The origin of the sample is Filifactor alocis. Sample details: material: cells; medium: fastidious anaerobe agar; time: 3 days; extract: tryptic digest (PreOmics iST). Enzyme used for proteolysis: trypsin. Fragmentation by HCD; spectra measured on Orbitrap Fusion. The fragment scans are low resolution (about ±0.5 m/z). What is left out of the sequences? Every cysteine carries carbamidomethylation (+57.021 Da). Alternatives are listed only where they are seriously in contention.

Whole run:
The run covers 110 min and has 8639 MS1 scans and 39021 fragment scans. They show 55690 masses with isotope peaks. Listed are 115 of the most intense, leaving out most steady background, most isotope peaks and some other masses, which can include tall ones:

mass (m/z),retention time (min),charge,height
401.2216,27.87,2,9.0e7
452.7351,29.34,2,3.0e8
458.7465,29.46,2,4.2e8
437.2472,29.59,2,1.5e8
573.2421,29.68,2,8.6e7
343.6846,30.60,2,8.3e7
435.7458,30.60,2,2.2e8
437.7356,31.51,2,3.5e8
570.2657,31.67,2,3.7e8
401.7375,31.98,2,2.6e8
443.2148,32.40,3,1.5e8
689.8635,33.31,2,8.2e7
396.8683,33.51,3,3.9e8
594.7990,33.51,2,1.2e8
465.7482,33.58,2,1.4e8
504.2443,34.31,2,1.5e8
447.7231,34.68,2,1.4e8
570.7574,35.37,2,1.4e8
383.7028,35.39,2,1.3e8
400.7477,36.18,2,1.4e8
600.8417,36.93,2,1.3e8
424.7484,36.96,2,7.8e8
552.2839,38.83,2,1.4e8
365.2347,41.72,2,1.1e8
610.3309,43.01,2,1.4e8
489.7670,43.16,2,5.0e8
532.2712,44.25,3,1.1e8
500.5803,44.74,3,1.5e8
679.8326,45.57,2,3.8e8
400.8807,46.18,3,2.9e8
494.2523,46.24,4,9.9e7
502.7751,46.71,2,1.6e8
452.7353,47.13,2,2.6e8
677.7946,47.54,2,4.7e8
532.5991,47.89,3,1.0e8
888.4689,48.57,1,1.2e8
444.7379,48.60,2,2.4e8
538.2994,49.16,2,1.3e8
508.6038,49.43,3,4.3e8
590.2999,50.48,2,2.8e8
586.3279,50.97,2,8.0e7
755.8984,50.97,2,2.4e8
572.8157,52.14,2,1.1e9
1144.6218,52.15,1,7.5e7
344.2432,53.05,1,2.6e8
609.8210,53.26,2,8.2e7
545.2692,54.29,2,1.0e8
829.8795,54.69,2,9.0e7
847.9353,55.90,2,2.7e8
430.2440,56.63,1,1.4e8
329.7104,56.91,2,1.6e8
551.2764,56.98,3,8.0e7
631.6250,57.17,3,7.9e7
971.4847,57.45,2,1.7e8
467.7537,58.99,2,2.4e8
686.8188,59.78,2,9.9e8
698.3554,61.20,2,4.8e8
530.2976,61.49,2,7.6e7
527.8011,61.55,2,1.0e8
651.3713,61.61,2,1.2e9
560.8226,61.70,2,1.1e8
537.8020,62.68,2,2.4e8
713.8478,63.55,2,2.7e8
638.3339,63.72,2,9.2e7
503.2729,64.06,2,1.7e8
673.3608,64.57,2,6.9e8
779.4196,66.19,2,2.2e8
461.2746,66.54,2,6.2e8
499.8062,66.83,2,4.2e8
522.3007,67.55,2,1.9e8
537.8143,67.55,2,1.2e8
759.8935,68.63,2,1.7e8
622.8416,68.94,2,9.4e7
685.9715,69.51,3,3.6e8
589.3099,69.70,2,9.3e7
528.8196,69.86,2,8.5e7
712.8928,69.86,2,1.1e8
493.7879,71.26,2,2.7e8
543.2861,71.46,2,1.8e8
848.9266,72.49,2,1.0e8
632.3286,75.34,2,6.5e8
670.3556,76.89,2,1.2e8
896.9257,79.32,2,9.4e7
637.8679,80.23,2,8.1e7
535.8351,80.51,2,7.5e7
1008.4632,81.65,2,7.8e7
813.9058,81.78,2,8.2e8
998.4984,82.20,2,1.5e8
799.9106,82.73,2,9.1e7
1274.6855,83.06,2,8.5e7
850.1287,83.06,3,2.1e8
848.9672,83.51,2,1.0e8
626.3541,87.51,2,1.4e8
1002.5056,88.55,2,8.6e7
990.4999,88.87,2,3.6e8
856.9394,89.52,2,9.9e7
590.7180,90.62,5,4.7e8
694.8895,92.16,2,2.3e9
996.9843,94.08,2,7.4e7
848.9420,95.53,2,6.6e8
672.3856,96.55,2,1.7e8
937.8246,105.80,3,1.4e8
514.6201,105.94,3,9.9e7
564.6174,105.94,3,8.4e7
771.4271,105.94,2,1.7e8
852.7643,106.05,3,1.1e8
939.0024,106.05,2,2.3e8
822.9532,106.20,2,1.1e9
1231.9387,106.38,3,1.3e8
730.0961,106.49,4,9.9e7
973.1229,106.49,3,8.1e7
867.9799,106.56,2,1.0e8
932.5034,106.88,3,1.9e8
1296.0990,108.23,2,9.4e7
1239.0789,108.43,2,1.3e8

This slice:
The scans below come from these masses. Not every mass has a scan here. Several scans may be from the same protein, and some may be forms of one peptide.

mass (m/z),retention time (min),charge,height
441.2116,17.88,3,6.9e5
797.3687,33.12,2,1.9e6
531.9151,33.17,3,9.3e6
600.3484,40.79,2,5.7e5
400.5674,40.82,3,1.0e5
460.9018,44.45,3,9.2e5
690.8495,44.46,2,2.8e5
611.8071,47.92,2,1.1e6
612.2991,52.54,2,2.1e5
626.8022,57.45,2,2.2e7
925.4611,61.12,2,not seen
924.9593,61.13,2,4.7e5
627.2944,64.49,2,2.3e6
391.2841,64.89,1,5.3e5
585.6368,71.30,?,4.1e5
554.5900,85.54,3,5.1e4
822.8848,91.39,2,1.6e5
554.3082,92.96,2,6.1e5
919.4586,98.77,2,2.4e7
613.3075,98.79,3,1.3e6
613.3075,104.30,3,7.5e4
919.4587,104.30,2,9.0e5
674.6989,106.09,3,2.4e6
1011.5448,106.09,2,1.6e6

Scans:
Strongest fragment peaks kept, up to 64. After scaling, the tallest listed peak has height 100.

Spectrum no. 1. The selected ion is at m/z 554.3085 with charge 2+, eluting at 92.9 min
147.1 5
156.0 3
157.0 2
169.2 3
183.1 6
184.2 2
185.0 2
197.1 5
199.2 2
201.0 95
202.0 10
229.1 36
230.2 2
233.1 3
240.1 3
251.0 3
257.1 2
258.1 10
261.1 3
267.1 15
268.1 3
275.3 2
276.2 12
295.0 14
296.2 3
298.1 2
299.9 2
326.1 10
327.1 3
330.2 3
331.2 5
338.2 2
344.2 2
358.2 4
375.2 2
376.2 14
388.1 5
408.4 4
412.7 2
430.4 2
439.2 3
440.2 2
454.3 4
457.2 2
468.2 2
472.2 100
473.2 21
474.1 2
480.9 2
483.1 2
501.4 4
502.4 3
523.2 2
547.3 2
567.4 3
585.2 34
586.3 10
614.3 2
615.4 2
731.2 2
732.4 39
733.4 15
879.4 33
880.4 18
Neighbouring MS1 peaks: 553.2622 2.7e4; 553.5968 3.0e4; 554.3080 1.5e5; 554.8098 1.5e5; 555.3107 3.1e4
Peak annotations:
- y1+, 147.1
- y2+, 276.2
- y3+, 375.2
- y4+, 472.2
- y5+, 585.2
- y6+, 732.4
- y7+, 879.4
- b2+, 229.1
- b3+, 376.2
- b4+, 523.2
- y2-H2O+, 258.1
- y4-H2O+, 454.3
- y5-H2O+, 567.4
- a2+, 201.0
- y4+ 13C, 473.2
- y5+ 13C, 586.3
- y7+ 13C, 880.4
Match: DLFFIPVEK
Probability correct: 0.99
Not ruled out: none found
Protein: CBS domain protein (HMPREF0389_00579, D6GSM1)

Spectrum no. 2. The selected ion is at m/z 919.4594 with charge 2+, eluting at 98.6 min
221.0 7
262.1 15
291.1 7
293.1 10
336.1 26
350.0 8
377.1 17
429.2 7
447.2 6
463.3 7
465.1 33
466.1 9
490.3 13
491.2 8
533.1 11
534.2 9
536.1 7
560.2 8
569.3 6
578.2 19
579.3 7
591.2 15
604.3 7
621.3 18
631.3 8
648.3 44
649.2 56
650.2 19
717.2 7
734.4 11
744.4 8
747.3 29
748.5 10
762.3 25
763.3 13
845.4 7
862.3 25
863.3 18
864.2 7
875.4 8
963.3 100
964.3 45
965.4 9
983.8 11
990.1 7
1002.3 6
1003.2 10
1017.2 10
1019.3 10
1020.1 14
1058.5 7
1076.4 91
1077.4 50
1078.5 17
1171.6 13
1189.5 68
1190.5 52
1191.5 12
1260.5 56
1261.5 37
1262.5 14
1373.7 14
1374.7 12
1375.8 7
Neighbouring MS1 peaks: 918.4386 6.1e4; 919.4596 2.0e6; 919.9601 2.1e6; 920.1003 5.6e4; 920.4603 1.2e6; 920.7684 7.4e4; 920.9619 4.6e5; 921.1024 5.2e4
Peak annotations:
- y2+, 262.1
- y3+, 377.1
- y4+, 490.3
- y5+, 591.2
- y6+, 648.3
- y7+, 747.3
- y8+, 862.3
- y9+, 963.3
- y10+, 1076.4
- y11+, 1189.5
- y12+, 1260.5
- y13+, 1373.7
- b3+, 336.1
- b4+, 465.1
- b5+, 578.2
- b6+, 649.2
- b7+, 762.3
- b8+, 875.4
- y8-NH3+, 845.4
- y10-H2O+, 1058.5
- y11-H2O+, 1171.6
- b4-H2O+, 447.2
- b5-H2O+, 560.2
- b7-H2O+, 744.4
- a6+, 621.3
- b4+ 13C, 466.1
- b5+ 13C, 579.3
- b6+ 13C, 650.2
- y7+ 13C, 748.5
- b7+ 13C, 763.3
- y9+ 13C, 964.3
- y10+ 13C, 1077.4
- y12+ 13C, 1261.5
- y13+ 13C, 1374.7
Match: DGYELALITDVGTIDDK
Probability correct: 0.99
Not ruled out: none found
Protein: Basic membrane protein (HMPREF0389_01008, D6GQN3)

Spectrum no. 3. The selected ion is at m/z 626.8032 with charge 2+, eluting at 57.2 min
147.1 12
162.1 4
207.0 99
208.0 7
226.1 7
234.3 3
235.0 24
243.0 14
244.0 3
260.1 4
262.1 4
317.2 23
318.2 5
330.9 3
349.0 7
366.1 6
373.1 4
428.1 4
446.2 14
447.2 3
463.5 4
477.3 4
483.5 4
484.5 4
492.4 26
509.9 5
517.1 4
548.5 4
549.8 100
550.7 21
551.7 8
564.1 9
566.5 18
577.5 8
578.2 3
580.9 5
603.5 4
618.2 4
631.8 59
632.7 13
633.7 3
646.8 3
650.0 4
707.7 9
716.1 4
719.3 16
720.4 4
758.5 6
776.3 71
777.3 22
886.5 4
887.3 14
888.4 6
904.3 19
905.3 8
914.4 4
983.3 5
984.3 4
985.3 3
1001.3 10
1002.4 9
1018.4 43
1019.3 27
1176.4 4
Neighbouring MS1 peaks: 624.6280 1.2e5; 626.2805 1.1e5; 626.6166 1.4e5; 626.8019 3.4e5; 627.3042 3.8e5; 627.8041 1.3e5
Peak annotations:
- y1+, 147.1
- y2+, 260.1
- y3+, 317.2
- y4+, 446.2
- y6+, 719.3
- y7+, 776.3
- y8+, 904.3
- y9+, 1018.4
- b2+, 235.0
- b3+, 349.0
- b4+, 477.3
- y2-NH3+, 243.0
- y4-H2O+, 428.1
- y8-H2O+, 886.5
- y8-NH3+, 887.3
- y9-NH3+, 1001.3
- b5-NH3+, 517.1
- a2+, 207.0
- y4+ 13C, 447.2
- y6+ 13C, 720.4
- y7+ 13C, 777.3
- y8-NH3+ 13C, 888.4
- y8+ 13C, 905.3
- y9+ 13C, 1019.3
Match: SFNQGSWEGLK
Probability correct: 0.99
Not ruled out: none found
Protein: Basic membrane protein (HMPREF0389_01008, D6GQN3)

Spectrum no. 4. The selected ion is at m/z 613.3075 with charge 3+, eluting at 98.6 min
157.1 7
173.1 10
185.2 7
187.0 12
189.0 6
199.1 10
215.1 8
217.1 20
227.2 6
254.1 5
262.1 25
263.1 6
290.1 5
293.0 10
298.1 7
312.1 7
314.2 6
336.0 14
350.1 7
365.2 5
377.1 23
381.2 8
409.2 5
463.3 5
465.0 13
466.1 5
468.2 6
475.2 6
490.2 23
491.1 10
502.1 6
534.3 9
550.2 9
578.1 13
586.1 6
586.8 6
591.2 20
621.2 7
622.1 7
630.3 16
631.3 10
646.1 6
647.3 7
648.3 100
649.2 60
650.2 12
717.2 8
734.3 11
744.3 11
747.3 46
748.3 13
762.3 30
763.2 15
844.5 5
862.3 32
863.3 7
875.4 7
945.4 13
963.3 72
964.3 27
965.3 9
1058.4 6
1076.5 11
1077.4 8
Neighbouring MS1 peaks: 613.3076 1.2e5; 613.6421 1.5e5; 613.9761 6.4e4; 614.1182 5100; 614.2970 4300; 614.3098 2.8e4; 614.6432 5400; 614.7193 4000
Same neutral mass as scan 2, in a different charge state and at about the same time. The peaks in common include that scan's y3+, y4+, y5+, y6+, y7+, y8+, y9+ and y10+.
Peak annotations:
- y2+, 262.1
- y3+, 377.1
- y3++, 189.0
- y4+, 490.2
- y5+, 591.2
- y6+, 648.3
- y7+, 747.3
- y8+, 862.3
- y9+, 963.3
- y10+, 1076.5
- b2+, 173.1
- b3+, 336.0
- b4+, 465.0
- b5+, 578.1
- b7+, 762.3
- b8+, 875.4
- y9-H2O+, 945.4
- y10-H2O+, 1058.4
- b7-H2O+, 744.3
- a5+, 550.2
- a6+, 621.2
- a7+, 734.3
- b4+ 13C, 466.1
- y7+ 13C, 748.3
- b7+ 13C, 763.2
- y8+ 13C, 863.3
- y9+ 13C, 964.3
- y10+ 13C, 1077.4
Match: DGYELALITDVGTIDDK
Probability correct: 0.99
Not ruled out: none found
Protein: Basic membrane protein (HMPREF0389_01008, D6GQN3)

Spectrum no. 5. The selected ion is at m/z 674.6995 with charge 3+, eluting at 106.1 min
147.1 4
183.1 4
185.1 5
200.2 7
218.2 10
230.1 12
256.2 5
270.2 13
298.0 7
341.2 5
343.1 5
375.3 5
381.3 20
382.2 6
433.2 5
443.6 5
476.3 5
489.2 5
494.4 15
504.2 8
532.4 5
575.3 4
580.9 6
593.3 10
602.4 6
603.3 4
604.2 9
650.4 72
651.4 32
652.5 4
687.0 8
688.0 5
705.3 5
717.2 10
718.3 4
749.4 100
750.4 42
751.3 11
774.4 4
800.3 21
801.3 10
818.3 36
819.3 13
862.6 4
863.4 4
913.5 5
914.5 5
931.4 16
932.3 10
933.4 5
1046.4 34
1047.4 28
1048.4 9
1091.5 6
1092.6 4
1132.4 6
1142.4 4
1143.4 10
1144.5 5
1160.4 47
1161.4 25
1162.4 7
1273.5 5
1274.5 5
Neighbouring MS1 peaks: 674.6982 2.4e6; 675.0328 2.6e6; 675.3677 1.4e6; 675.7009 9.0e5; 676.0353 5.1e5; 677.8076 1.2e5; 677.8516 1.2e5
Peak annotations:
- y1+, 147.1
- y2+, 218.2
- y3+, 381.3
- y4+, 494.4
- y5+, 593.3
- y6+, 650.4
- y7+, 749.4
- y7++, 375.3
- y8+, 862.6
- y10+, 1091.5
- b5+, 602.4
- b6+, 717.2
- b7+, 818.3
- b8+, 931.4
- b9+, 1046.4
- b10+, 1160.4
- b10++, 580.9
- b11+, 1273.5
- b12++, 687.0
- y2-H2O+, 200.2
- y4-H2O+, 476.3
- y5-H2O+, 575.3
- b7-H2O+, 800.3
- b8-H2O+, 913.5
- b10-NH3+, 1143.4
- a2+, 183.1
- y3+ 13C, 382.2
- y6+ 13C, 651.4
- b6+ 13C, 718.3
- y7+ 13C, 750.4
- b7-H2O+ 13C, 801.3
- b7+ 13C, 819.3
- b8+ 13C, 932.3
- b9+ 13C, 1047.4
- y10+ 13C, 1092.6
- b10-NH3+ 13C, 1144.5
- b10+ 13C, 1161.4
- b11+ 13C, 1274.5
Match: IPVYEDTIDNIVGVLYAK
Probability correct: 0.99
Not ruled out: none found
Protein: CBS domain protein (HMPREF0389_00579, D6GSM1)

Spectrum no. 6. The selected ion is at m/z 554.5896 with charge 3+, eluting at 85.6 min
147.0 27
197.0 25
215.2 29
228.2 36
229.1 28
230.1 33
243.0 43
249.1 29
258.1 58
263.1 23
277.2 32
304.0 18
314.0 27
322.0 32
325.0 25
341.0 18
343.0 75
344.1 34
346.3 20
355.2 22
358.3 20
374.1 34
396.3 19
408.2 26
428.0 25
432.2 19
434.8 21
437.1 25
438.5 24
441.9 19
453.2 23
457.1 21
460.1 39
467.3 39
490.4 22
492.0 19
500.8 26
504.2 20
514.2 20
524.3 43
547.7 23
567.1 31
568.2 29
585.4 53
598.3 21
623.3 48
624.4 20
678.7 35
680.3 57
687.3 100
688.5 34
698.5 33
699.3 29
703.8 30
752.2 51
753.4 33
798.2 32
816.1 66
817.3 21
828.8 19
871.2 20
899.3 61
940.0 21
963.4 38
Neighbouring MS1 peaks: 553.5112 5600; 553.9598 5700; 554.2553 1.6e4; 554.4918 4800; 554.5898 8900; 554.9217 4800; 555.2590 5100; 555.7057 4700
Peak annotations:
- y2+, 322.0
- y3+, 437.1
- y4+, 524.3
- y5+, 687.3
- y7+, 963.4
- b2+, 243.0
- b5+, 585.4
- b6+, 698.5
- b4-H2O+, 453.2
- a2+, 215.2
- y5+ 13C, 688.5
Match: EIIDNIFEYSDM[+15.9949]R isolated at M+1
Probability correct: 0.99
Not ruled out: none found
Protein: CBS domain protein (HMPREF0389_00579, D6GSM1)

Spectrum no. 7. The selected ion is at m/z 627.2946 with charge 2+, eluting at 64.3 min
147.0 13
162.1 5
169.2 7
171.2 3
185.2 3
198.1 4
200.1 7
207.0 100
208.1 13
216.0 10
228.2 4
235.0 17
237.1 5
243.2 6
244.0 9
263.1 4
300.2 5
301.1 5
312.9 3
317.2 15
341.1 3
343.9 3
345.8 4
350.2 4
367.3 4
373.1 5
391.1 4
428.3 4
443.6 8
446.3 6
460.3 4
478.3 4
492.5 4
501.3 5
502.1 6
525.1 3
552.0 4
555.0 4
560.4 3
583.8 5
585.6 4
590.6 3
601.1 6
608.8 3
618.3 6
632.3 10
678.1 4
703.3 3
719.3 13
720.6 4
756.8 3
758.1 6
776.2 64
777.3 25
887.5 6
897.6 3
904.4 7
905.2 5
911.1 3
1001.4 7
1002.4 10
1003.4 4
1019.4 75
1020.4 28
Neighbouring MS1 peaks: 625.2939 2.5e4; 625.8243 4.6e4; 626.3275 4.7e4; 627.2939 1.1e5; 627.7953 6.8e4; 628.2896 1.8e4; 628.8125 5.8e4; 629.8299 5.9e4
Against scan 3, the neutral mass is about 0.98 Da heavier. Shared peaks include scan 3's b2+, y1+, y3+, y4+, y6+, y7+ and y8+.
Peak annotations:
- y1+, 147.0
- y3+, 317.2
- y4+, 446.3
- y5+, 632.3
- y6+, 719.3
- y7+, 776.2
- y8+, 904.4
- y9+, 1019.4
- b2+, 235.0
- b3+, 350.2
- y3-NH3+, 300.2
- y9-H2O+, 1001.4
- y9-NH3+, 1002.4
- a2+, 207.0
- y7+ 13C, 777.3
- y8+ 13C, 905.2
- y9-NH3+ 13C, 1003.4
- y9+ 13C, 1020.4
Match: SFN[+0.9840]QGSWEGLK
Probability correct: 0.98
Not ruled out: none found
Protein: Basic membrane protein (HMPREF0389_01008, D6GQN3)

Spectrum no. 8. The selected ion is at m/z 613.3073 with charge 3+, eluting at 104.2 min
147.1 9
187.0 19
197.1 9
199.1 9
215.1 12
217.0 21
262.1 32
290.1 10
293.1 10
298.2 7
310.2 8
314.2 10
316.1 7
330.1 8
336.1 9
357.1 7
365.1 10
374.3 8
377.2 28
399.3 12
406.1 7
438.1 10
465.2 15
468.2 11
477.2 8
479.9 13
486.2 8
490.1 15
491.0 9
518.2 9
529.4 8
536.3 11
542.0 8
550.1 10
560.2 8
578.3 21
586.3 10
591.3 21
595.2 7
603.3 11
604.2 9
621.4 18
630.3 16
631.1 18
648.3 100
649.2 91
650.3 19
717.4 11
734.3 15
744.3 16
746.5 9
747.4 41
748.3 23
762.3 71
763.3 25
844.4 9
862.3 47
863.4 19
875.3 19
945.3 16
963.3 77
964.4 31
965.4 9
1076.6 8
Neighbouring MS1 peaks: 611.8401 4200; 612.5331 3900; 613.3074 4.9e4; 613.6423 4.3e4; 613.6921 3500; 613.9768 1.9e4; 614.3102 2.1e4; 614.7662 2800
The same precursor as scan 4, but 6 min later. The peaks in common include that scan's y2+, y3+, y4+, y5+, y6+, y7+, y9+ and y10+.
Peak annotations:
- y1+, 147.1
- y2+, 262.1
- y3+, 377.2
- y4+, 490.1
- y5+, 591.3
- y6+, 648.3
- y7+, 747.4
- y7++, 374.3
- y9+, 963.3
- y10+, 1076.6
- y11++, 595.2
- b3+, 336.1
- b4+, 465.2
- b5+, 578.3
- b7+, 762.3
- b8+, 875.3
- y6-H2O+, 630.3
- b5-H2O+, 560.2
- b7-H2O+, 744.3
- b9-H2O++, 479.9
- a7+, 734.3
- y8+ or y16++, 862.3
- y7+ 13C, 748.3
- b7+ 13C, 763.3
- y9+ 13C, 964.4
Match: DGYELALITDVGTIDDK
Probability correct: 0.99
Not ruled out: none found
Protein: Basic membrane protein (HMPREF0389_01008, D6GQN3)

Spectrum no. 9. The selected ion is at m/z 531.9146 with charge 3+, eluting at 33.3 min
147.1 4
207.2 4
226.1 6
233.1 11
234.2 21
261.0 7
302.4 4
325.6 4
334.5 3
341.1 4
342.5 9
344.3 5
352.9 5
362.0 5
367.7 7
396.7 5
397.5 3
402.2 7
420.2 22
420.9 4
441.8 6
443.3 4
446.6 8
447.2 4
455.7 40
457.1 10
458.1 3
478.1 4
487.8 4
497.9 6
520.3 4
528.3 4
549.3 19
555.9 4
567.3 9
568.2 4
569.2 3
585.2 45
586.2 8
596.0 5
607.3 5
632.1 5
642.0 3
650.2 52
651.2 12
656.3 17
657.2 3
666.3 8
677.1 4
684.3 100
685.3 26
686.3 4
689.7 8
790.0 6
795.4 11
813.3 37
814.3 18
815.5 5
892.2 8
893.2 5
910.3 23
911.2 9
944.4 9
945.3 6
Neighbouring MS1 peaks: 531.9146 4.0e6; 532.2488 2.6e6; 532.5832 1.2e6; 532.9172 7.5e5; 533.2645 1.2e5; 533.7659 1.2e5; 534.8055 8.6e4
Peak annotations:
- y1+, 147.1
- y2+, 234.2
- y4+, 420.2
- y5+, 549.3
- y6+, 650.2
- y7+, 813.3
- y8+, 910.3
- y8++, 455.7
- b2+, 226.1
- b3+, 341.1
- b5+, 585.2
- b6+, 684.3
- b6++, 342.5
- b8+, 944.4
- y4-H2O+, 402.2
- y7-H2O+, 795.4
- b5-H2O+, 567.3
- b6-H2O+, 666.3
- a6+, 656.3
- b5+ 13C, 586.2
- y6+ 13C, 651.2
- b6+ 13C, 685.3
- y7+ 13C, 814.3
- y8+ 13C, 911.2
- b8+ 13C, 945.3
Match: KPDEDVPYTEGESK
Probability correct: 0.99
Not ruled out: none found
Protein: Basic membrane protein (HMPREF0389_01008, D6GQN3)

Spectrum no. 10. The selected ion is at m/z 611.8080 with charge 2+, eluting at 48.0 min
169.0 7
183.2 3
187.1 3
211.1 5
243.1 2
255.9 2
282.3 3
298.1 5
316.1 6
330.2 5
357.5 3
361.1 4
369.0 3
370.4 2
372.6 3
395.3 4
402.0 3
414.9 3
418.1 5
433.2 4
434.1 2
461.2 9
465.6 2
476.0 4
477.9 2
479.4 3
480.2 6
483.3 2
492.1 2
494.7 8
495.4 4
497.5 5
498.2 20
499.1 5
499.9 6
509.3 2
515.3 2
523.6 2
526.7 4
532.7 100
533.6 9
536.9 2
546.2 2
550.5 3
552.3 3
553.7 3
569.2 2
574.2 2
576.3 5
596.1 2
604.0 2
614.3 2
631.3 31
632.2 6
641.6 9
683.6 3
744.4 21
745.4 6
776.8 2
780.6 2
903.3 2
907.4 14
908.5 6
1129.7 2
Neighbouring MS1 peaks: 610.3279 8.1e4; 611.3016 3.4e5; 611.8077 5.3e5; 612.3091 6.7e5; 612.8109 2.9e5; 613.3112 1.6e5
Peak annotations:
- y3+, 361.1
- y4+, 418.1
- y6+, 631.3
- y7+, 744.4
- y8+, 907.4
- b2+, 187.1
- y5-NH3+, 515.3
- b2-H2O+, 169.0
- b3-H2O+, 298.1
- b4-H2O+, 461.2
- b5-H2O+, 574.2
- y6+ 13C, 632.2
- y7+ 13C, 745.4
- y8+ 13C, 908.5
Match: EGEYLVNGSVR
Probability correct: 0.99
Not ruled out: none found
Protein: CBS domain protein (HMPREF0389_00579, D6GSM1)

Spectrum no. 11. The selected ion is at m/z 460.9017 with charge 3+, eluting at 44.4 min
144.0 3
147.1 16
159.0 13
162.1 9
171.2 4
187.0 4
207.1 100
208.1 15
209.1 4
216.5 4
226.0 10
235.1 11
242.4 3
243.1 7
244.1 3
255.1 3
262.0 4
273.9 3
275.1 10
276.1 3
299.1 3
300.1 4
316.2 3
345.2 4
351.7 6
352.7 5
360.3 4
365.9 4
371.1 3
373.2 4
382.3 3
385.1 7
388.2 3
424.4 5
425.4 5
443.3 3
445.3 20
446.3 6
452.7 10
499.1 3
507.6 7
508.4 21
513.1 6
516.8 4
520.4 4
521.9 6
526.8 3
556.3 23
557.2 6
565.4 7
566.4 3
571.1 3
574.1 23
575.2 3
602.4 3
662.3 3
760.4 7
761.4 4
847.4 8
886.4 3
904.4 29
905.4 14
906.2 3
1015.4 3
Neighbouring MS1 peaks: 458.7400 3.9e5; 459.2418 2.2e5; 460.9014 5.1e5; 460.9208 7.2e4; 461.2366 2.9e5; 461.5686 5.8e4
Relative to scan 3, this peptide measures about 128.09 Da heavier. Shared peaks include that scan's b2+ and y1+. Moved by the same mass: that scan's y2+ to 388.2 (y3+ here), y3+ to 445.3 (y4+ here), y6+ to 847.4 (y7+ here), y7+ to 904.4 (y8+ here).
Peak annotations:
- y1+, 147.1
- y2+, 275.1
- y3+, 388.2
- y4+, 445.3
- y6+, 760.4
- y7+, 847.4
- y7++, 424.4
- y8+, 904.4
- y8++, 452.7
- y9++, 516.8
- b2+, 235.1
- y5-H2O+, 556.3
- a2+, 207.1
- y10++ or y5+, 574.1
- immonium W, 159.0
- y4+ 13C, 446.3
- y5-H2O+ 13C, 557.2
- y6+ 13C, 761.4
- y8+ 13C, 905.4
Match: SFNQGSWEGLKK
Probability correct: 0.99
Not ruled out: none found
Protein: Basic membrane protein (HMPREF0389_01008, D6GQN3)

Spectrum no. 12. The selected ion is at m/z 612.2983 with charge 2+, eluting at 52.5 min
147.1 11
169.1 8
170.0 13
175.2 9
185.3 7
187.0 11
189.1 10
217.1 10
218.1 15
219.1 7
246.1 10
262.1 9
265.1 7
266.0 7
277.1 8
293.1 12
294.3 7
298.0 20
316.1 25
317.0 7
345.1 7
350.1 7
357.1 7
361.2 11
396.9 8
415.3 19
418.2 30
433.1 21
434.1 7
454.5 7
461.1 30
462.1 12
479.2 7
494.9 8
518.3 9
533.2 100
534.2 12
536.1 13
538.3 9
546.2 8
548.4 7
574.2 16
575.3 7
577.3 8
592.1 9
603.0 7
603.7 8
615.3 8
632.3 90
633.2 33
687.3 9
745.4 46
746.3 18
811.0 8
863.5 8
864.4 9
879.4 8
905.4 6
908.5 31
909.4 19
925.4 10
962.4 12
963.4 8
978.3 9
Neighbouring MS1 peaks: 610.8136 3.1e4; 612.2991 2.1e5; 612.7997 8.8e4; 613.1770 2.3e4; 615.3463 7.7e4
Compared with scan 10, this peptide measures about 0.98 Da heavier. The peaks in common include that scan's b2+, y3+ and y4+.
Peak annotations:
- y1+, 175.2
- y3+, 361.2
- y4+, 418.2
- y5+, 533.2
- y6+, 632.3
- y7+, 745.4
- y8+, 908.5
- b2+, 187.0
- b3+, 316.1
- b4+, 479.2
- b5+, 592.1
- b8+, 863.5
- y6-NH3+, 615.3
- b2-H2O+, 169.1
- b3-H2O+, 298.0
- b4-H2O+, 461.1
- b5-H2O+, 574.2
- b4-H2O+ 13C, 462.1
- y5+ 13C, 534.2
- b5-H2O+ 13C, 575.3
- y6+ 13C, 633.2
- y7+ 13C, 746.3
- y8+ 13C, 909.4
Match: EGEYLVN[+0.9840]GSVR
Probability correct: 0.99
Not ruled out: none found
Protein: CBS domain protein (HMPREF0389_00579, D6GSM1)

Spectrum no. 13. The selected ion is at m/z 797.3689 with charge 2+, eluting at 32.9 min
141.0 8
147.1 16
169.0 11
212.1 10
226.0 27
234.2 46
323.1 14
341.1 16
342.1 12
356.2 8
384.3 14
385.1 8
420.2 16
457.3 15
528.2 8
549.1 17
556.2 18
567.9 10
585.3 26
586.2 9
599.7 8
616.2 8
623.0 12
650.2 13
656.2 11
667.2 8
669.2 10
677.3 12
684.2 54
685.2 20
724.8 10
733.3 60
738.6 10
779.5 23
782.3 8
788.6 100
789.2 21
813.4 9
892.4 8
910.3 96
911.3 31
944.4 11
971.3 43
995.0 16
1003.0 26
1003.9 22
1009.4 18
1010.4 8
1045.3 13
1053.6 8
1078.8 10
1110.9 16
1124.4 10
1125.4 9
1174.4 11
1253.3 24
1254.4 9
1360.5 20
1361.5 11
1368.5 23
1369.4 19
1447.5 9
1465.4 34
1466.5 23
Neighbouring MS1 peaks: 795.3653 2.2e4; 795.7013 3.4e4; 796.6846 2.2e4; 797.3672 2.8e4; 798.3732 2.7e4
Same neutral mass as scan 9, in a different charge state and at about the same time. Shared peaks include scan 9's b8+, y1+, y2+, y4+, y5+, y6+, y7+ and y8+.
Peak annotations:
- y1+, 147.1
- y2+, 234.2
- y4+, 420.2
- y5+, 549.1
- y6+, 650.2
- y7+, 813.4
- y8+, 910.3
- y9+, 1009.4
- y10+, 1124.4
- y11+, 1253.3
- y12+, 1368.5
- y13+, 1465.4
- y13++, 733.3
- b2+, 226.0
- b3+, 341.1
- b5+, 585.3
- b6+, 684.2
- b8+, 944.4
- b9+, 1045.3
- b10+, 1174.4
- b11++, 616.2
- b12+, 1360.5
- b13+, 1447.5
- b3-H2O+, 323.1
- b6-NH3+, 667.2
- a6+, 656.2
- p-H2O++, 788.6
- b5+ 13C, 586.2
- b6+ 13C, 685.2
- y8+ 13C, 911.3
- y9+ 13C, 1010.4
- y10+ 13C, 1125.4
- y11+ 13C, 1254.4
- b12+ 13C, 1361.5
- y12+ 13C, 1369.4
- y13+ 13C, 1466.5
Match: KPDEDVPYTEGESK
Probability correct: 0.99
Not ruled out: none found
Protein: Basic membrane protein (HMPREF0389_01008, D6GQN3)

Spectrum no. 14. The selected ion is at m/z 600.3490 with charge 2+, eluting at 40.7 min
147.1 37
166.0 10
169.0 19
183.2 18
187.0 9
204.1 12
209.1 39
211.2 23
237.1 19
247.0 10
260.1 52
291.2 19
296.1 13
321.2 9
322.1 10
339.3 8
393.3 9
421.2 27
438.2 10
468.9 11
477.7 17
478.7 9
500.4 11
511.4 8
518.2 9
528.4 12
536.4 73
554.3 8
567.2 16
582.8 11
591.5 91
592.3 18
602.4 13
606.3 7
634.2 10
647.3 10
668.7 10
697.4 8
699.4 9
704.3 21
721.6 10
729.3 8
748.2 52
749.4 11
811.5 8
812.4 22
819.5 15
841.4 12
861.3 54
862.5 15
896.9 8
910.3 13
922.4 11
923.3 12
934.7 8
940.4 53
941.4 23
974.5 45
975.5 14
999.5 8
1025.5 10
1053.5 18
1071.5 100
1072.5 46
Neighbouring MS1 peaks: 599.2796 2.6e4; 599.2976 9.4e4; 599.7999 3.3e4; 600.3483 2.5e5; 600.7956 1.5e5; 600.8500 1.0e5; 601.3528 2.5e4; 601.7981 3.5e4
Peak annotations:
- y1+, 147.1
- y2+, 260.1
- y4+, 518.2
- y5+, 647.3
- y6+, 748.2
- y7+, 861.3
- y8+, 974.5
- y9+, 1071.5
- y9++, 536.4
- b3+, 339.3
- b7+, 811.5
- b8+, 940.4
- b9+, 1053.5
- b2-NH3+, 209.1
- b3-H2O+, 321.2
- b3-NH3+, 322.1
- b8-H2O+, 922.4
- b8-NH3+, 923.3
- a9+, 1025.5
- p-H2O++, 591.5
- y6+ 13C, 749.4
- y7+ 13C, 862.5
- b8+ 13C, 941.4
- y8+ 13C, 975.5
- y9+ 13C, 1072.5
Match: KPLITEEELK
Probability correct: 0.99
Not ruled out: none found
Protein: CBS domain protein (HMPREF0389_00579, D6GSM1)

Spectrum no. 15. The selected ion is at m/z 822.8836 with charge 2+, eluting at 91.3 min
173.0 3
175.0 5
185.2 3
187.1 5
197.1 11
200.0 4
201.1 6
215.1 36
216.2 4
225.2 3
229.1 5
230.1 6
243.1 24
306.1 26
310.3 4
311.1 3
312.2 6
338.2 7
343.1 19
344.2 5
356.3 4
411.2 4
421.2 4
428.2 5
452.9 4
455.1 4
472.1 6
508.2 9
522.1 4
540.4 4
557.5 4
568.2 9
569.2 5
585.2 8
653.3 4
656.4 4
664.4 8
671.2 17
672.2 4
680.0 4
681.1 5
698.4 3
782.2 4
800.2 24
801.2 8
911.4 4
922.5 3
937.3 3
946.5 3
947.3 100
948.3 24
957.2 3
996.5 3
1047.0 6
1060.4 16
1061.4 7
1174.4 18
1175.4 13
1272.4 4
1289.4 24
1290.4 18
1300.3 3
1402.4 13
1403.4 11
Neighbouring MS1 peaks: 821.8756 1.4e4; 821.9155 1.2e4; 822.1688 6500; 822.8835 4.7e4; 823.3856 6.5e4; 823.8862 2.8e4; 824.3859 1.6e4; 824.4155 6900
Peak annotations:
- y1+, 175.0
- y2+, 306.1
- y3+, 421.2
- y4+, 508.2
- y5+, 671.2
- y6+, 800.2
- y7+, 947.3
- y8+, 1060.4
- y9+, 1174.4
- y10+, 1289.4
- y11+, 1402.4
- b2+, 243.1
- b3+, 356.3
- b5+, 585.2
- b6+, 698.4
- y6-H2O+, 782.2
- y10-NH3+, 1272.4
- b2-H2O+, 225.2
- b3-H2O+, 338.2
- b5-NH3+, 568.2
- a2+, 215.1
- a8+, 946.5
- y5+ 13C, 672.2
- y6+ 13C, 801.2
- y7+ 13C, 948.3
- y8+ 13C, 1061.4
- y9+ 13C, 1175.4
- y10+ 13C, 1290.4
- y11+ 13C, 1403.4
Match: EIIDNIFEYSDMR
Probability correct: 0.99
Not ruled out: none found
Protein: CBS domain protein (HMPREF0389_00579, D6GSM1)

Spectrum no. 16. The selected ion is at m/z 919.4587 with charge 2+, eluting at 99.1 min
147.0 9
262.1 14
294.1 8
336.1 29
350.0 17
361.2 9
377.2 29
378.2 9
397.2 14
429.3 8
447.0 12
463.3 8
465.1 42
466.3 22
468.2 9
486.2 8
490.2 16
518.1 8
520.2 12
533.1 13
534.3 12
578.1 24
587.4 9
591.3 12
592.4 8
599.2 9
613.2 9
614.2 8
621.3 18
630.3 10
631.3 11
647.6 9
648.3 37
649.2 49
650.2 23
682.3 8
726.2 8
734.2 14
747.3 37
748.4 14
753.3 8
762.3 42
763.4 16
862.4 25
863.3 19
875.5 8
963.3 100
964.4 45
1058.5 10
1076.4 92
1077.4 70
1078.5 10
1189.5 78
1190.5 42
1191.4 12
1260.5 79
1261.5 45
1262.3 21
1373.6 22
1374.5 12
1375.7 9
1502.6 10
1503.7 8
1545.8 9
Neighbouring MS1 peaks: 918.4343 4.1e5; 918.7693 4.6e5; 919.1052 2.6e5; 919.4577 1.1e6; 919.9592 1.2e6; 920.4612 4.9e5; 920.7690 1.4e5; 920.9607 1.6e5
Same precursor as scan 2 and at about the same time. Recurring here: scan 2's y6+, y7+, y8+, y9+, y10+, y11+, y12+ and y13+.
Peak annotations:
- y1+, 147.0
- y2+, 262.1
- y3+, 377.2
- y4+, 490.2
- y5+, 591.3
- y6+, 648.3
- y7+, 747.3
- y8+, 862.4
- y9+, 963.3
- y10+, 1076.4
- y11+, 1189.5
- y12+, 1260.5
- y13+, 1373.6
- y14+, 1502.6
- b3+, 336.1
- b4+, 465.1
- b5+, 578.1
- b6+, 649.2
- b7+, 762.3
- b8+, 875.5
- y10-H2O+, 1058.5
- b4-H2O+, 447.0
- a7+, 734.2
- y6-NH3+ or b6-H2O+, 631.3
- y3+ 13C, 378.2
- b6+ 13C, 650.2
- y7+ 13C, 748.4
- b7+ 13C, 763.4
- y9+ 13C, 964.4
- y10+ 13C, 1077.4
- y12+ 13C, 1261.5
- y13+ 13C, 1374.5
- y14+ 13C, 1503.7
Match: DGYELALITDVGTIDDK
Probability correct: 0.99
Not ruled out: none found
Protein: Basic membrane protein (HMPREF0389_01008, D6GQN3)

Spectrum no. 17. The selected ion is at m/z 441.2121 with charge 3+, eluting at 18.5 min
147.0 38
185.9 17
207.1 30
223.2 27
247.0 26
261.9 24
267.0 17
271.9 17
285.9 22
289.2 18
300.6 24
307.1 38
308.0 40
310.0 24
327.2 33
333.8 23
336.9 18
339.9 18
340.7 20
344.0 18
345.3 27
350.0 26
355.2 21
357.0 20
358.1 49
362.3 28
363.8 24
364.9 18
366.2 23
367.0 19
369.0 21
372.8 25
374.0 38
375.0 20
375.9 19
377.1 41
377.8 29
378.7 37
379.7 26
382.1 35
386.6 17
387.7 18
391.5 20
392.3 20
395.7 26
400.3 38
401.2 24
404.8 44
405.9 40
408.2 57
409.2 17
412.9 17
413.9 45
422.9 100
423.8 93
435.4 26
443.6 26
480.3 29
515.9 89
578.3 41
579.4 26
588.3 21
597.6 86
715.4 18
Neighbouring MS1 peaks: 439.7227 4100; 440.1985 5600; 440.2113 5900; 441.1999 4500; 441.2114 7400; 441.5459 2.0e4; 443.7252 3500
Peak annotations:
- y1+, 147.0
- y2+, 307.1
- y3+, 408.2
- y5+, 578.3
- y6+, 715.4
- y6++, 358.1
- y7++, 422.9
- y8++, 480.3
- y9++, 515.9
- y10++, 597.6
- b6++, 372.8
- b10++ or y10-H2O++, 588.3
- p-H2O+++, 435.4
- y3+ 13C, 409.2
Match: KYADEHGITCK
Probability correct: 0.99
Not ruled out: none found
Protein: Basic membrane protein (HMPREF0389_01008, D6GQN3)

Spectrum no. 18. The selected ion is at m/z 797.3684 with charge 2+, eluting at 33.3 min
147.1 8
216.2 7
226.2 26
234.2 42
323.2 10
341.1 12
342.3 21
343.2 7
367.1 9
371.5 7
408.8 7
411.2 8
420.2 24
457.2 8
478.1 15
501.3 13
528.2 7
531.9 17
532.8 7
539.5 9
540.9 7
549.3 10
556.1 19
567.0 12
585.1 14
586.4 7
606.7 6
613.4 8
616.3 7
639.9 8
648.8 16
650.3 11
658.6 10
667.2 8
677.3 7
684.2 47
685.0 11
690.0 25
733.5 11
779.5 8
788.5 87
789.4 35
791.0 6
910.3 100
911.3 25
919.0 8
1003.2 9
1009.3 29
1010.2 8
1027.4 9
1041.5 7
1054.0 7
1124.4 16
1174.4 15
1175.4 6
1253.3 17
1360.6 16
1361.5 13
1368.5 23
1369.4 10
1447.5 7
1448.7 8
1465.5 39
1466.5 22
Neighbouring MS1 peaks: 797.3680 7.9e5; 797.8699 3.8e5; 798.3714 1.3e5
The same neutral mass as scan 9, in a different charge state and at about the same time. The peaks in common include that scan's b5+, b6+, y1+, y2+, y4+, y5+, y6+ and y8+.
Peak annotations:
- y1+, 147.1
- y2+, 234.2
- y4+, 420.2
- y5+, 549.3
- y6+, 650.3
- y8+, 910.3
- y9+, 1009.3
- y10+, 1124.4
- y11+, 1253.3
- y12+, 1368.5
- y13+, 1465.5
- y13++, 733.5
- b2+, 226.2
- b3+, 341.1
- b5+, 585.1
- b6+, 684.2
- b10+, 1174.4
- b11++, 616.3
- b12+, 1360.6
- b3-H2O+, 323.2
- b5-H2O+, 567.0
- b6-NH3+, 667.2
- b9-H2O+, 1027.4
- p-H2O++, 788.5
- y8+ 13C, 911.3
- y9+ 13C, 1010.2
- b10+ 13C, 1175.4
- b12+ 13C, 1361.5
- y12+ 13C, 1369.4
- y13+ 13C, 1466.5
Match: KPDEDVPYTEGESK
Probability correct: 0.99
Not ruled out: none found
Protein: Basic membrane protein (HMPREF0389_01008, D6GQN3)

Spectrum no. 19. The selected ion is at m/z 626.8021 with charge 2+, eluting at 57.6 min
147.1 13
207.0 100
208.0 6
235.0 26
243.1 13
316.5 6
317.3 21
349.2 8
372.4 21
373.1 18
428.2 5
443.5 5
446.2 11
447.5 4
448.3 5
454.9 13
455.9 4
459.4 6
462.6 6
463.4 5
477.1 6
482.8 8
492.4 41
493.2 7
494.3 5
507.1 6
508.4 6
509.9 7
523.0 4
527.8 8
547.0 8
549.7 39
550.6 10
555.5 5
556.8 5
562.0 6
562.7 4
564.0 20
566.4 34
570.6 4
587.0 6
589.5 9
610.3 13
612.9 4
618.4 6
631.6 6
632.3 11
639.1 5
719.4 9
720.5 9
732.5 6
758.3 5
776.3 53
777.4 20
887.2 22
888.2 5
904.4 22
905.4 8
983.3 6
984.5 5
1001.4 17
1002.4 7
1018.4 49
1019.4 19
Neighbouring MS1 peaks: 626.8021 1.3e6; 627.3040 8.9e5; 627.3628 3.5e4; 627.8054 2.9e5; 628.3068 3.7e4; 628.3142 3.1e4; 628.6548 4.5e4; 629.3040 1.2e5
The same precursor as scan 3 and at about the same time. Shared peaks include that scan's b4+, y1+, y3+, y4+, y6+, y7+, y8+ and y9+.
Peak annotations:
- y1+, 147.1
- y3+, 317.3
- y4+, 446.2
- y5+, 632.3
- y6+, 719.4
- y7+, 776.3
- y8+, 904.4
- y9+, 1018.4
- y9++, 509.9
- b2+, 235.0
- b3+, 349.2
- b4+, 477.1
- y2-NH3+, 243.1
- y4-H2O+, 428.2
- y7-H2O+, 758.3
- y9-NH3+, 1001.4
- a2+, 207.0
- y7+ 13C, 777.4
- y8+ 13C, 905.4
- y9-NH3+ 13C, 1002.4
- y9+ 13C, 1019.4
Match: SFNQGSWEGLK
Probability correct: 0.99
Not ruled out: none found
Protein: Basic membrane protein (HMPREF0389_01008, D6GQN3)

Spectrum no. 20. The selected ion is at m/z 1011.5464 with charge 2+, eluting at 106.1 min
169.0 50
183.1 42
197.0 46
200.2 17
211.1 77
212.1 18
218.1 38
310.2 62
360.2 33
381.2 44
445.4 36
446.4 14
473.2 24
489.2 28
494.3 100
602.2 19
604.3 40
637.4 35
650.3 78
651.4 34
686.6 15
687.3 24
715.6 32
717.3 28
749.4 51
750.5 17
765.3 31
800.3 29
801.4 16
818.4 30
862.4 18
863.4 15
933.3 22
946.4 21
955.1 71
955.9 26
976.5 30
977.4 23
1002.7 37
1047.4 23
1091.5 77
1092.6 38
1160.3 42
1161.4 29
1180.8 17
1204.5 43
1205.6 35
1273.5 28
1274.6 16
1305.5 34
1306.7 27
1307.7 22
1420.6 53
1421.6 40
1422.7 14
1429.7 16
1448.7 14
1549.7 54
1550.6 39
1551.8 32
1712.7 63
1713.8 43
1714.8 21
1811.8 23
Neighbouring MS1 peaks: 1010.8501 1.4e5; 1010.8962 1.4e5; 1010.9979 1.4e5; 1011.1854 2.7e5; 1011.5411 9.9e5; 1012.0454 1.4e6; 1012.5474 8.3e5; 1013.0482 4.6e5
Same neutral mass as scan 5, in a different charge state and at about the same time. The peaks in common include that scan's b11+, y2+, y3+, y4+, y6+, y7+, y8+ and y10+.
Peak annotations:
- y2+, 218.1
- y3+, 381.2
- y4+, 494.3
- y6+, 650.3
- y7+, 749.4
- y8+, 862.4
- y9+, 976.5
- y9++, 489.2
- y10+, 1091.5
- y11+, 1204.5
- y12+, 1305.5
- y13+, 1420.6
- y14+, 1549.7
- y15+, 1712.7
- y16+, 1811.8
- y17++, 955.1
- b2+, 211.1
- b3+, 310.2
- b4+, 473.2
- b5+, 602.2
- b6+, 717.3
- b7+, 818.4
- b10+, 1160.3
- b11+, 1273.5
- b13+, 1429.7
- y2-H2O+, 200.2
- b7-H2O+, 800.3
- a2+, 183.1
- p-H2O++, 1002.7
- y6+ 13C, 651.4
- y7+ 13C, 750.5
- b7-H2O+ 13C, 801.4
- y9+ 13C, 977.4
- y10+ 13C, 1092.6
- b10+ 13C, 1161.4
- y11+ 13C, 1205.6
- b11+ 13C, 1274.6
- y12+ 13C, 1306.7
- y13+ 13C, 1421.6
- y14+ 13C, 1550.6
- y15+ 13C, 1713.8
Match: IPVYEDTIDNIVGVLYAK
Probability correct: 0.99
Not ruled out: none found
Protein: CBS domain protein (HMPREF0389_00579, D6GSM1)

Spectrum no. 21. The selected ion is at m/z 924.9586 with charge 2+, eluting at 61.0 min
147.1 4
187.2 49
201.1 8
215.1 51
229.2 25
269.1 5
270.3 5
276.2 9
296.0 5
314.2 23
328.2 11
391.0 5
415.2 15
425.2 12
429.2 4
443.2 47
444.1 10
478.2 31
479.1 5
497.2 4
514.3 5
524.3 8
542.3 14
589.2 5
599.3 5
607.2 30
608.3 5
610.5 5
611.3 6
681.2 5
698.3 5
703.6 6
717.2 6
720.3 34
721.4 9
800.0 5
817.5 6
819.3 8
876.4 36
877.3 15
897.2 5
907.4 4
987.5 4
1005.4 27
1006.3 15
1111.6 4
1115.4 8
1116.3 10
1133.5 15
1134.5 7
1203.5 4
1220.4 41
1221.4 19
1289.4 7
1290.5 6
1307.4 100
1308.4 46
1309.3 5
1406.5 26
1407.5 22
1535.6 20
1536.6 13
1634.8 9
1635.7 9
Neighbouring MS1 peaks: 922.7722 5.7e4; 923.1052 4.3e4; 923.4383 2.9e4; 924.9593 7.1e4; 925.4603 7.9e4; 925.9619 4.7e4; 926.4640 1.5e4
Peak annotations:
- y1+, 147.1
- y2+, 276.2
- y3+, 391.0
- y4+, 478.2
- y5+, 607.2
- y6+, 720.3
- y7+, 819.3
- y8+, 876.4
- y9+, 1005.4
- y10+, 1133.5
- y11+, 1220.4
- y12+, 1307.4
- y13+, 1406.5
- y14+, 1535.6
- y15+, 1634.8
- b2+, 215.1
- b3+, 314.2
- b4+, 443.2
- b5+, 542.3
- y5-H2O+, 589.2
- y9-H2O+, 987.5
- y10-H2O+, 1115.4
- y11-NH3+, 1203.5
- y12-H2O+, 1289.4
- b3-H2O+, 296.0
- b4-H2O+, 425.2
- b5-H2O+, 524.3
- b6-H2O+, 611.3
- b7-H2O+, 698.3
- a2+, 187.2
- a4+, 415.2
- a5+, 514.3
- b4+ 13C, 444.1
- y4+ 13C, 479.1
- y5+ 13C, 608.3
- y6+ 13C, 721.4
- y8+ 13C, 877.3
- y9+ 13C, 1006.3
- y10+ 13C, 1134.5
- y11+ 13C, 1221.4
- y12+ 13C, 1308.4
- y13+ 13C, 1407.5
- y14+ 13C, 1536.6
- y15+ 13C, 1635.7
Match: TIVEVSSQEGVLESDEK
Probability correct: 0.99
Not ruled out: none found
Protein: CBS domain protein (HMPREF0389_00579, D6GSM1)

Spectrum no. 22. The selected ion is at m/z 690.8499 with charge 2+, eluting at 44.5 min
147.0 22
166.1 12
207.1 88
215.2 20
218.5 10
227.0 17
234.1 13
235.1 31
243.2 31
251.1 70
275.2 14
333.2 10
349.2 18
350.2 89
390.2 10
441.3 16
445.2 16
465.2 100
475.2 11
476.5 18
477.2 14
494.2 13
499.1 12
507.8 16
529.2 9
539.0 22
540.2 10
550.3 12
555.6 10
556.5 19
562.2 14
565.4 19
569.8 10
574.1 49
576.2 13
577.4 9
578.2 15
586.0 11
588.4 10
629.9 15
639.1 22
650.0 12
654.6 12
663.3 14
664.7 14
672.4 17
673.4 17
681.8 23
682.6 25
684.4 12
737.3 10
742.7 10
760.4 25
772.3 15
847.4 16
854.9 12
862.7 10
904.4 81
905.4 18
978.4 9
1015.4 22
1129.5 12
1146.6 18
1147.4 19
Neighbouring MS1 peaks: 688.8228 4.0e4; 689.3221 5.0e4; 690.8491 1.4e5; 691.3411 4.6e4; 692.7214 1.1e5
Same neutral mass as scan 11, at another charge and at about the same time. Recurring here: that scan's b2+, y1+, y2+, y4+, y6+, y7+ and y8+.
Peak annotations:
- y1+, 147.0
- y2+, 275.2
- y4+, 445.2
- y6+, 760.4
- y7+, 847.4
- y8+, 904.4
- y10+, 1146.6
- b2+, 235.1
- b3+, 349.2
- b4+, 477.2
- y10-NH3+, 1129.5
- a2+, 207.1
- y5+ or y10++, 574.1
- p-H2O++, 681.8
- y8+ 13C, 905.4
Match: SFNQGSWEGLKK
Probability correct: 0.99
Not ruled out: none found
Protein: Basic membrane protein (HMPREF0389_01008, D6GQN3)

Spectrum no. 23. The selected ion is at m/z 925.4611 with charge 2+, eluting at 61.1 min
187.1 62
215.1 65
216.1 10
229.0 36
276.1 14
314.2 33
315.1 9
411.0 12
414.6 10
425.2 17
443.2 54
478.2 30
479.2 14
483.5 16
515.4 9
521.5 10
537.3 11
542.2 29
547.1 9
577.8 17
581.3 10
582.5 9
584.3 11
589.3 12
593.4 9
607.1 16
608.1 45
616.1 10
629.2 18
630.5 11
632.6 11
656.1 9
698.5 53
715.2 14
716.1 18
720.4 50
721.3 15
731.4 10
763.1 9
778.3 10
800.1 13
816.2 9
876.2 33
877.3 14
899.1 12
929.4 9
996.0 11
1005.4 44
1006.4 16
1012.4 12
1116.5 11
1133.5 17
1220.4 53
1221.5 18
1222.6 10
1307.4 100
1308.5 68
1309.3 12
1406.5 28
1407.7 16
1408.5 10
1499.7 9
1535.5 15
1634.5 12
Peak annotations:
- y2+, 276.1
- y4+, 478.2
- y5+, 607.1
- y6+, 720.4
- y8+, 876.2
- y9+, 1005.4
- y10+, 1133.5
- y11+, 1220.4
- y12+, 1307.4
- y13+, 1406.5
- y14+, 1535.5
- y15+, 1634.5
- b2+, 215.1
- b3+, 314.2
- b4+, 443.2
- b5+, 542.2
- b6+, 629.2
- b7+, 716.1
- b4-H2O+, 425.2
- b10-H2O+, 1012.4
- a2+, 187.1
- y6+ 13C, 721.3
- y8+ 13C, 877.3
- y9+ 13C, 1006.4
- y11+ 13C, 1221.5
- y12+ 13C, 1308.5
Match: TIVEVSSQEGVLESDEK isolated at M+1
Probability correct: 0.99
Not ruled out: none found
Protein: CBS domain protein (HMPREF0389_00579, D6GSM1)

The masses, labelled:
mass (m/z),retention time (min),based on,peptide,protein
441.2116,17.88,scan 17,KYADEHGITCK,Basic membrane protein (D6GQN3)
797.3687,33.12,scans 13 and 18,KPDEDVPYTEGESK,Basic membrane protein (D6GQN3)
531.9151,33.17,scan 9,KPDEDVPYTEGESK,Basic membrane protein (D6GQN3)
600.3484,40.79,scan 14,KPLITEEELK,CBS domain protein (D6GSM1)
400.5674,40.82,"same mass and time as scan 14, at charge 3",KPLITEEELK,CBS domain protein (D6GSM1)
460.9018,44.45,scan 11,SFNQGSWEGLKK,Basic membrane protein (D6GQN3)
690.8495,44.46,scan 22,SFNQGSWEGLKK,Basic membrane protein (D6GQN3)
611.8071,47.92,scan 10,EGEYLVNGSVR,CBS domain protein (D6GSM1)
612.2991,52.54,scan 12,EGEYLVN[+0.9840]GSVR,CBS domain protein (D6GSM1)
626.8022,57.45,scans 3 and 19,SFNQGSWEGLK,Basic membrane protein (D6GQN3)
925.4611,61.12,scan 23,TIVEVSSQEGVLESDEK isolated at M+1,CBS domain protein (D6GSM1)
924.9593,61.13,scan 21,TIVEVSSQEGVLESDEK,CBS domain protein (D6GSM1)
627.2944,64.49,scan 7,SFN[+0.9840]QGSWEGLK,Basic membrane protein (D6GQN3)
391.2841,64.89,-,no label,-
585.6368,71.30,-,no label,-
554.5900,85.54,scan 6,EIIDNIFEYSDM[+15.9949]R isolated at M+1,CBS domain protein (D6GSM1)
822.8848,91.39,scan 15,EIIDNIFEYSDMR,CBS domain protein (D6GSM1)
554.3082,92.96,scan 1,DLFFIPVEK,CBS domain protein (D6GSM1)
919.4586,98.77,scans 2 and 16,DGYELALITDVGTIDDK,Basic membrane protein (D6GQN3)
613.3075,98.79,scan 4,DGYELALITDVGTIDDK,Basic membrane protein (D6GQN3)
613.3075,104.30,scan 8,DGYELALITDVGTIDDK,Basic membrane protein (D6GQN3)
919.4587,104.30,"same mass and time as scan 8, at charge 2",DGYELALITDVGTIDDK,Basic membrane protein (D6GQN3)
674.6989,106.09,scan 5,IPVYEDTIDNIVGVLYAK,CBS domain protein (D6GSM1)
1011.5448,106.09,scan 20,IPVYEDTIDNIVGVLYAK,CBS domain protein (D6GSM1)

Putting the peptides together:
- Scans 1, 5, 6, 10, 12, 14, 15, 20, 21 and 23: 6 peptides of CBS domain protein (HMPREF0389_00579, D6GSM1). These scans cover residues 158-197, 232-258 and 338-348 of its 410 residues.
- Scans 2, 3, 4, 7, 8, 9, 11, 13, 16, 17, 18, 19 and 22: 5 peptides of Basic membrane protein (HMPREF0389_01008, D6GQN3). These scans cover residues 26-78 of its 370 residues.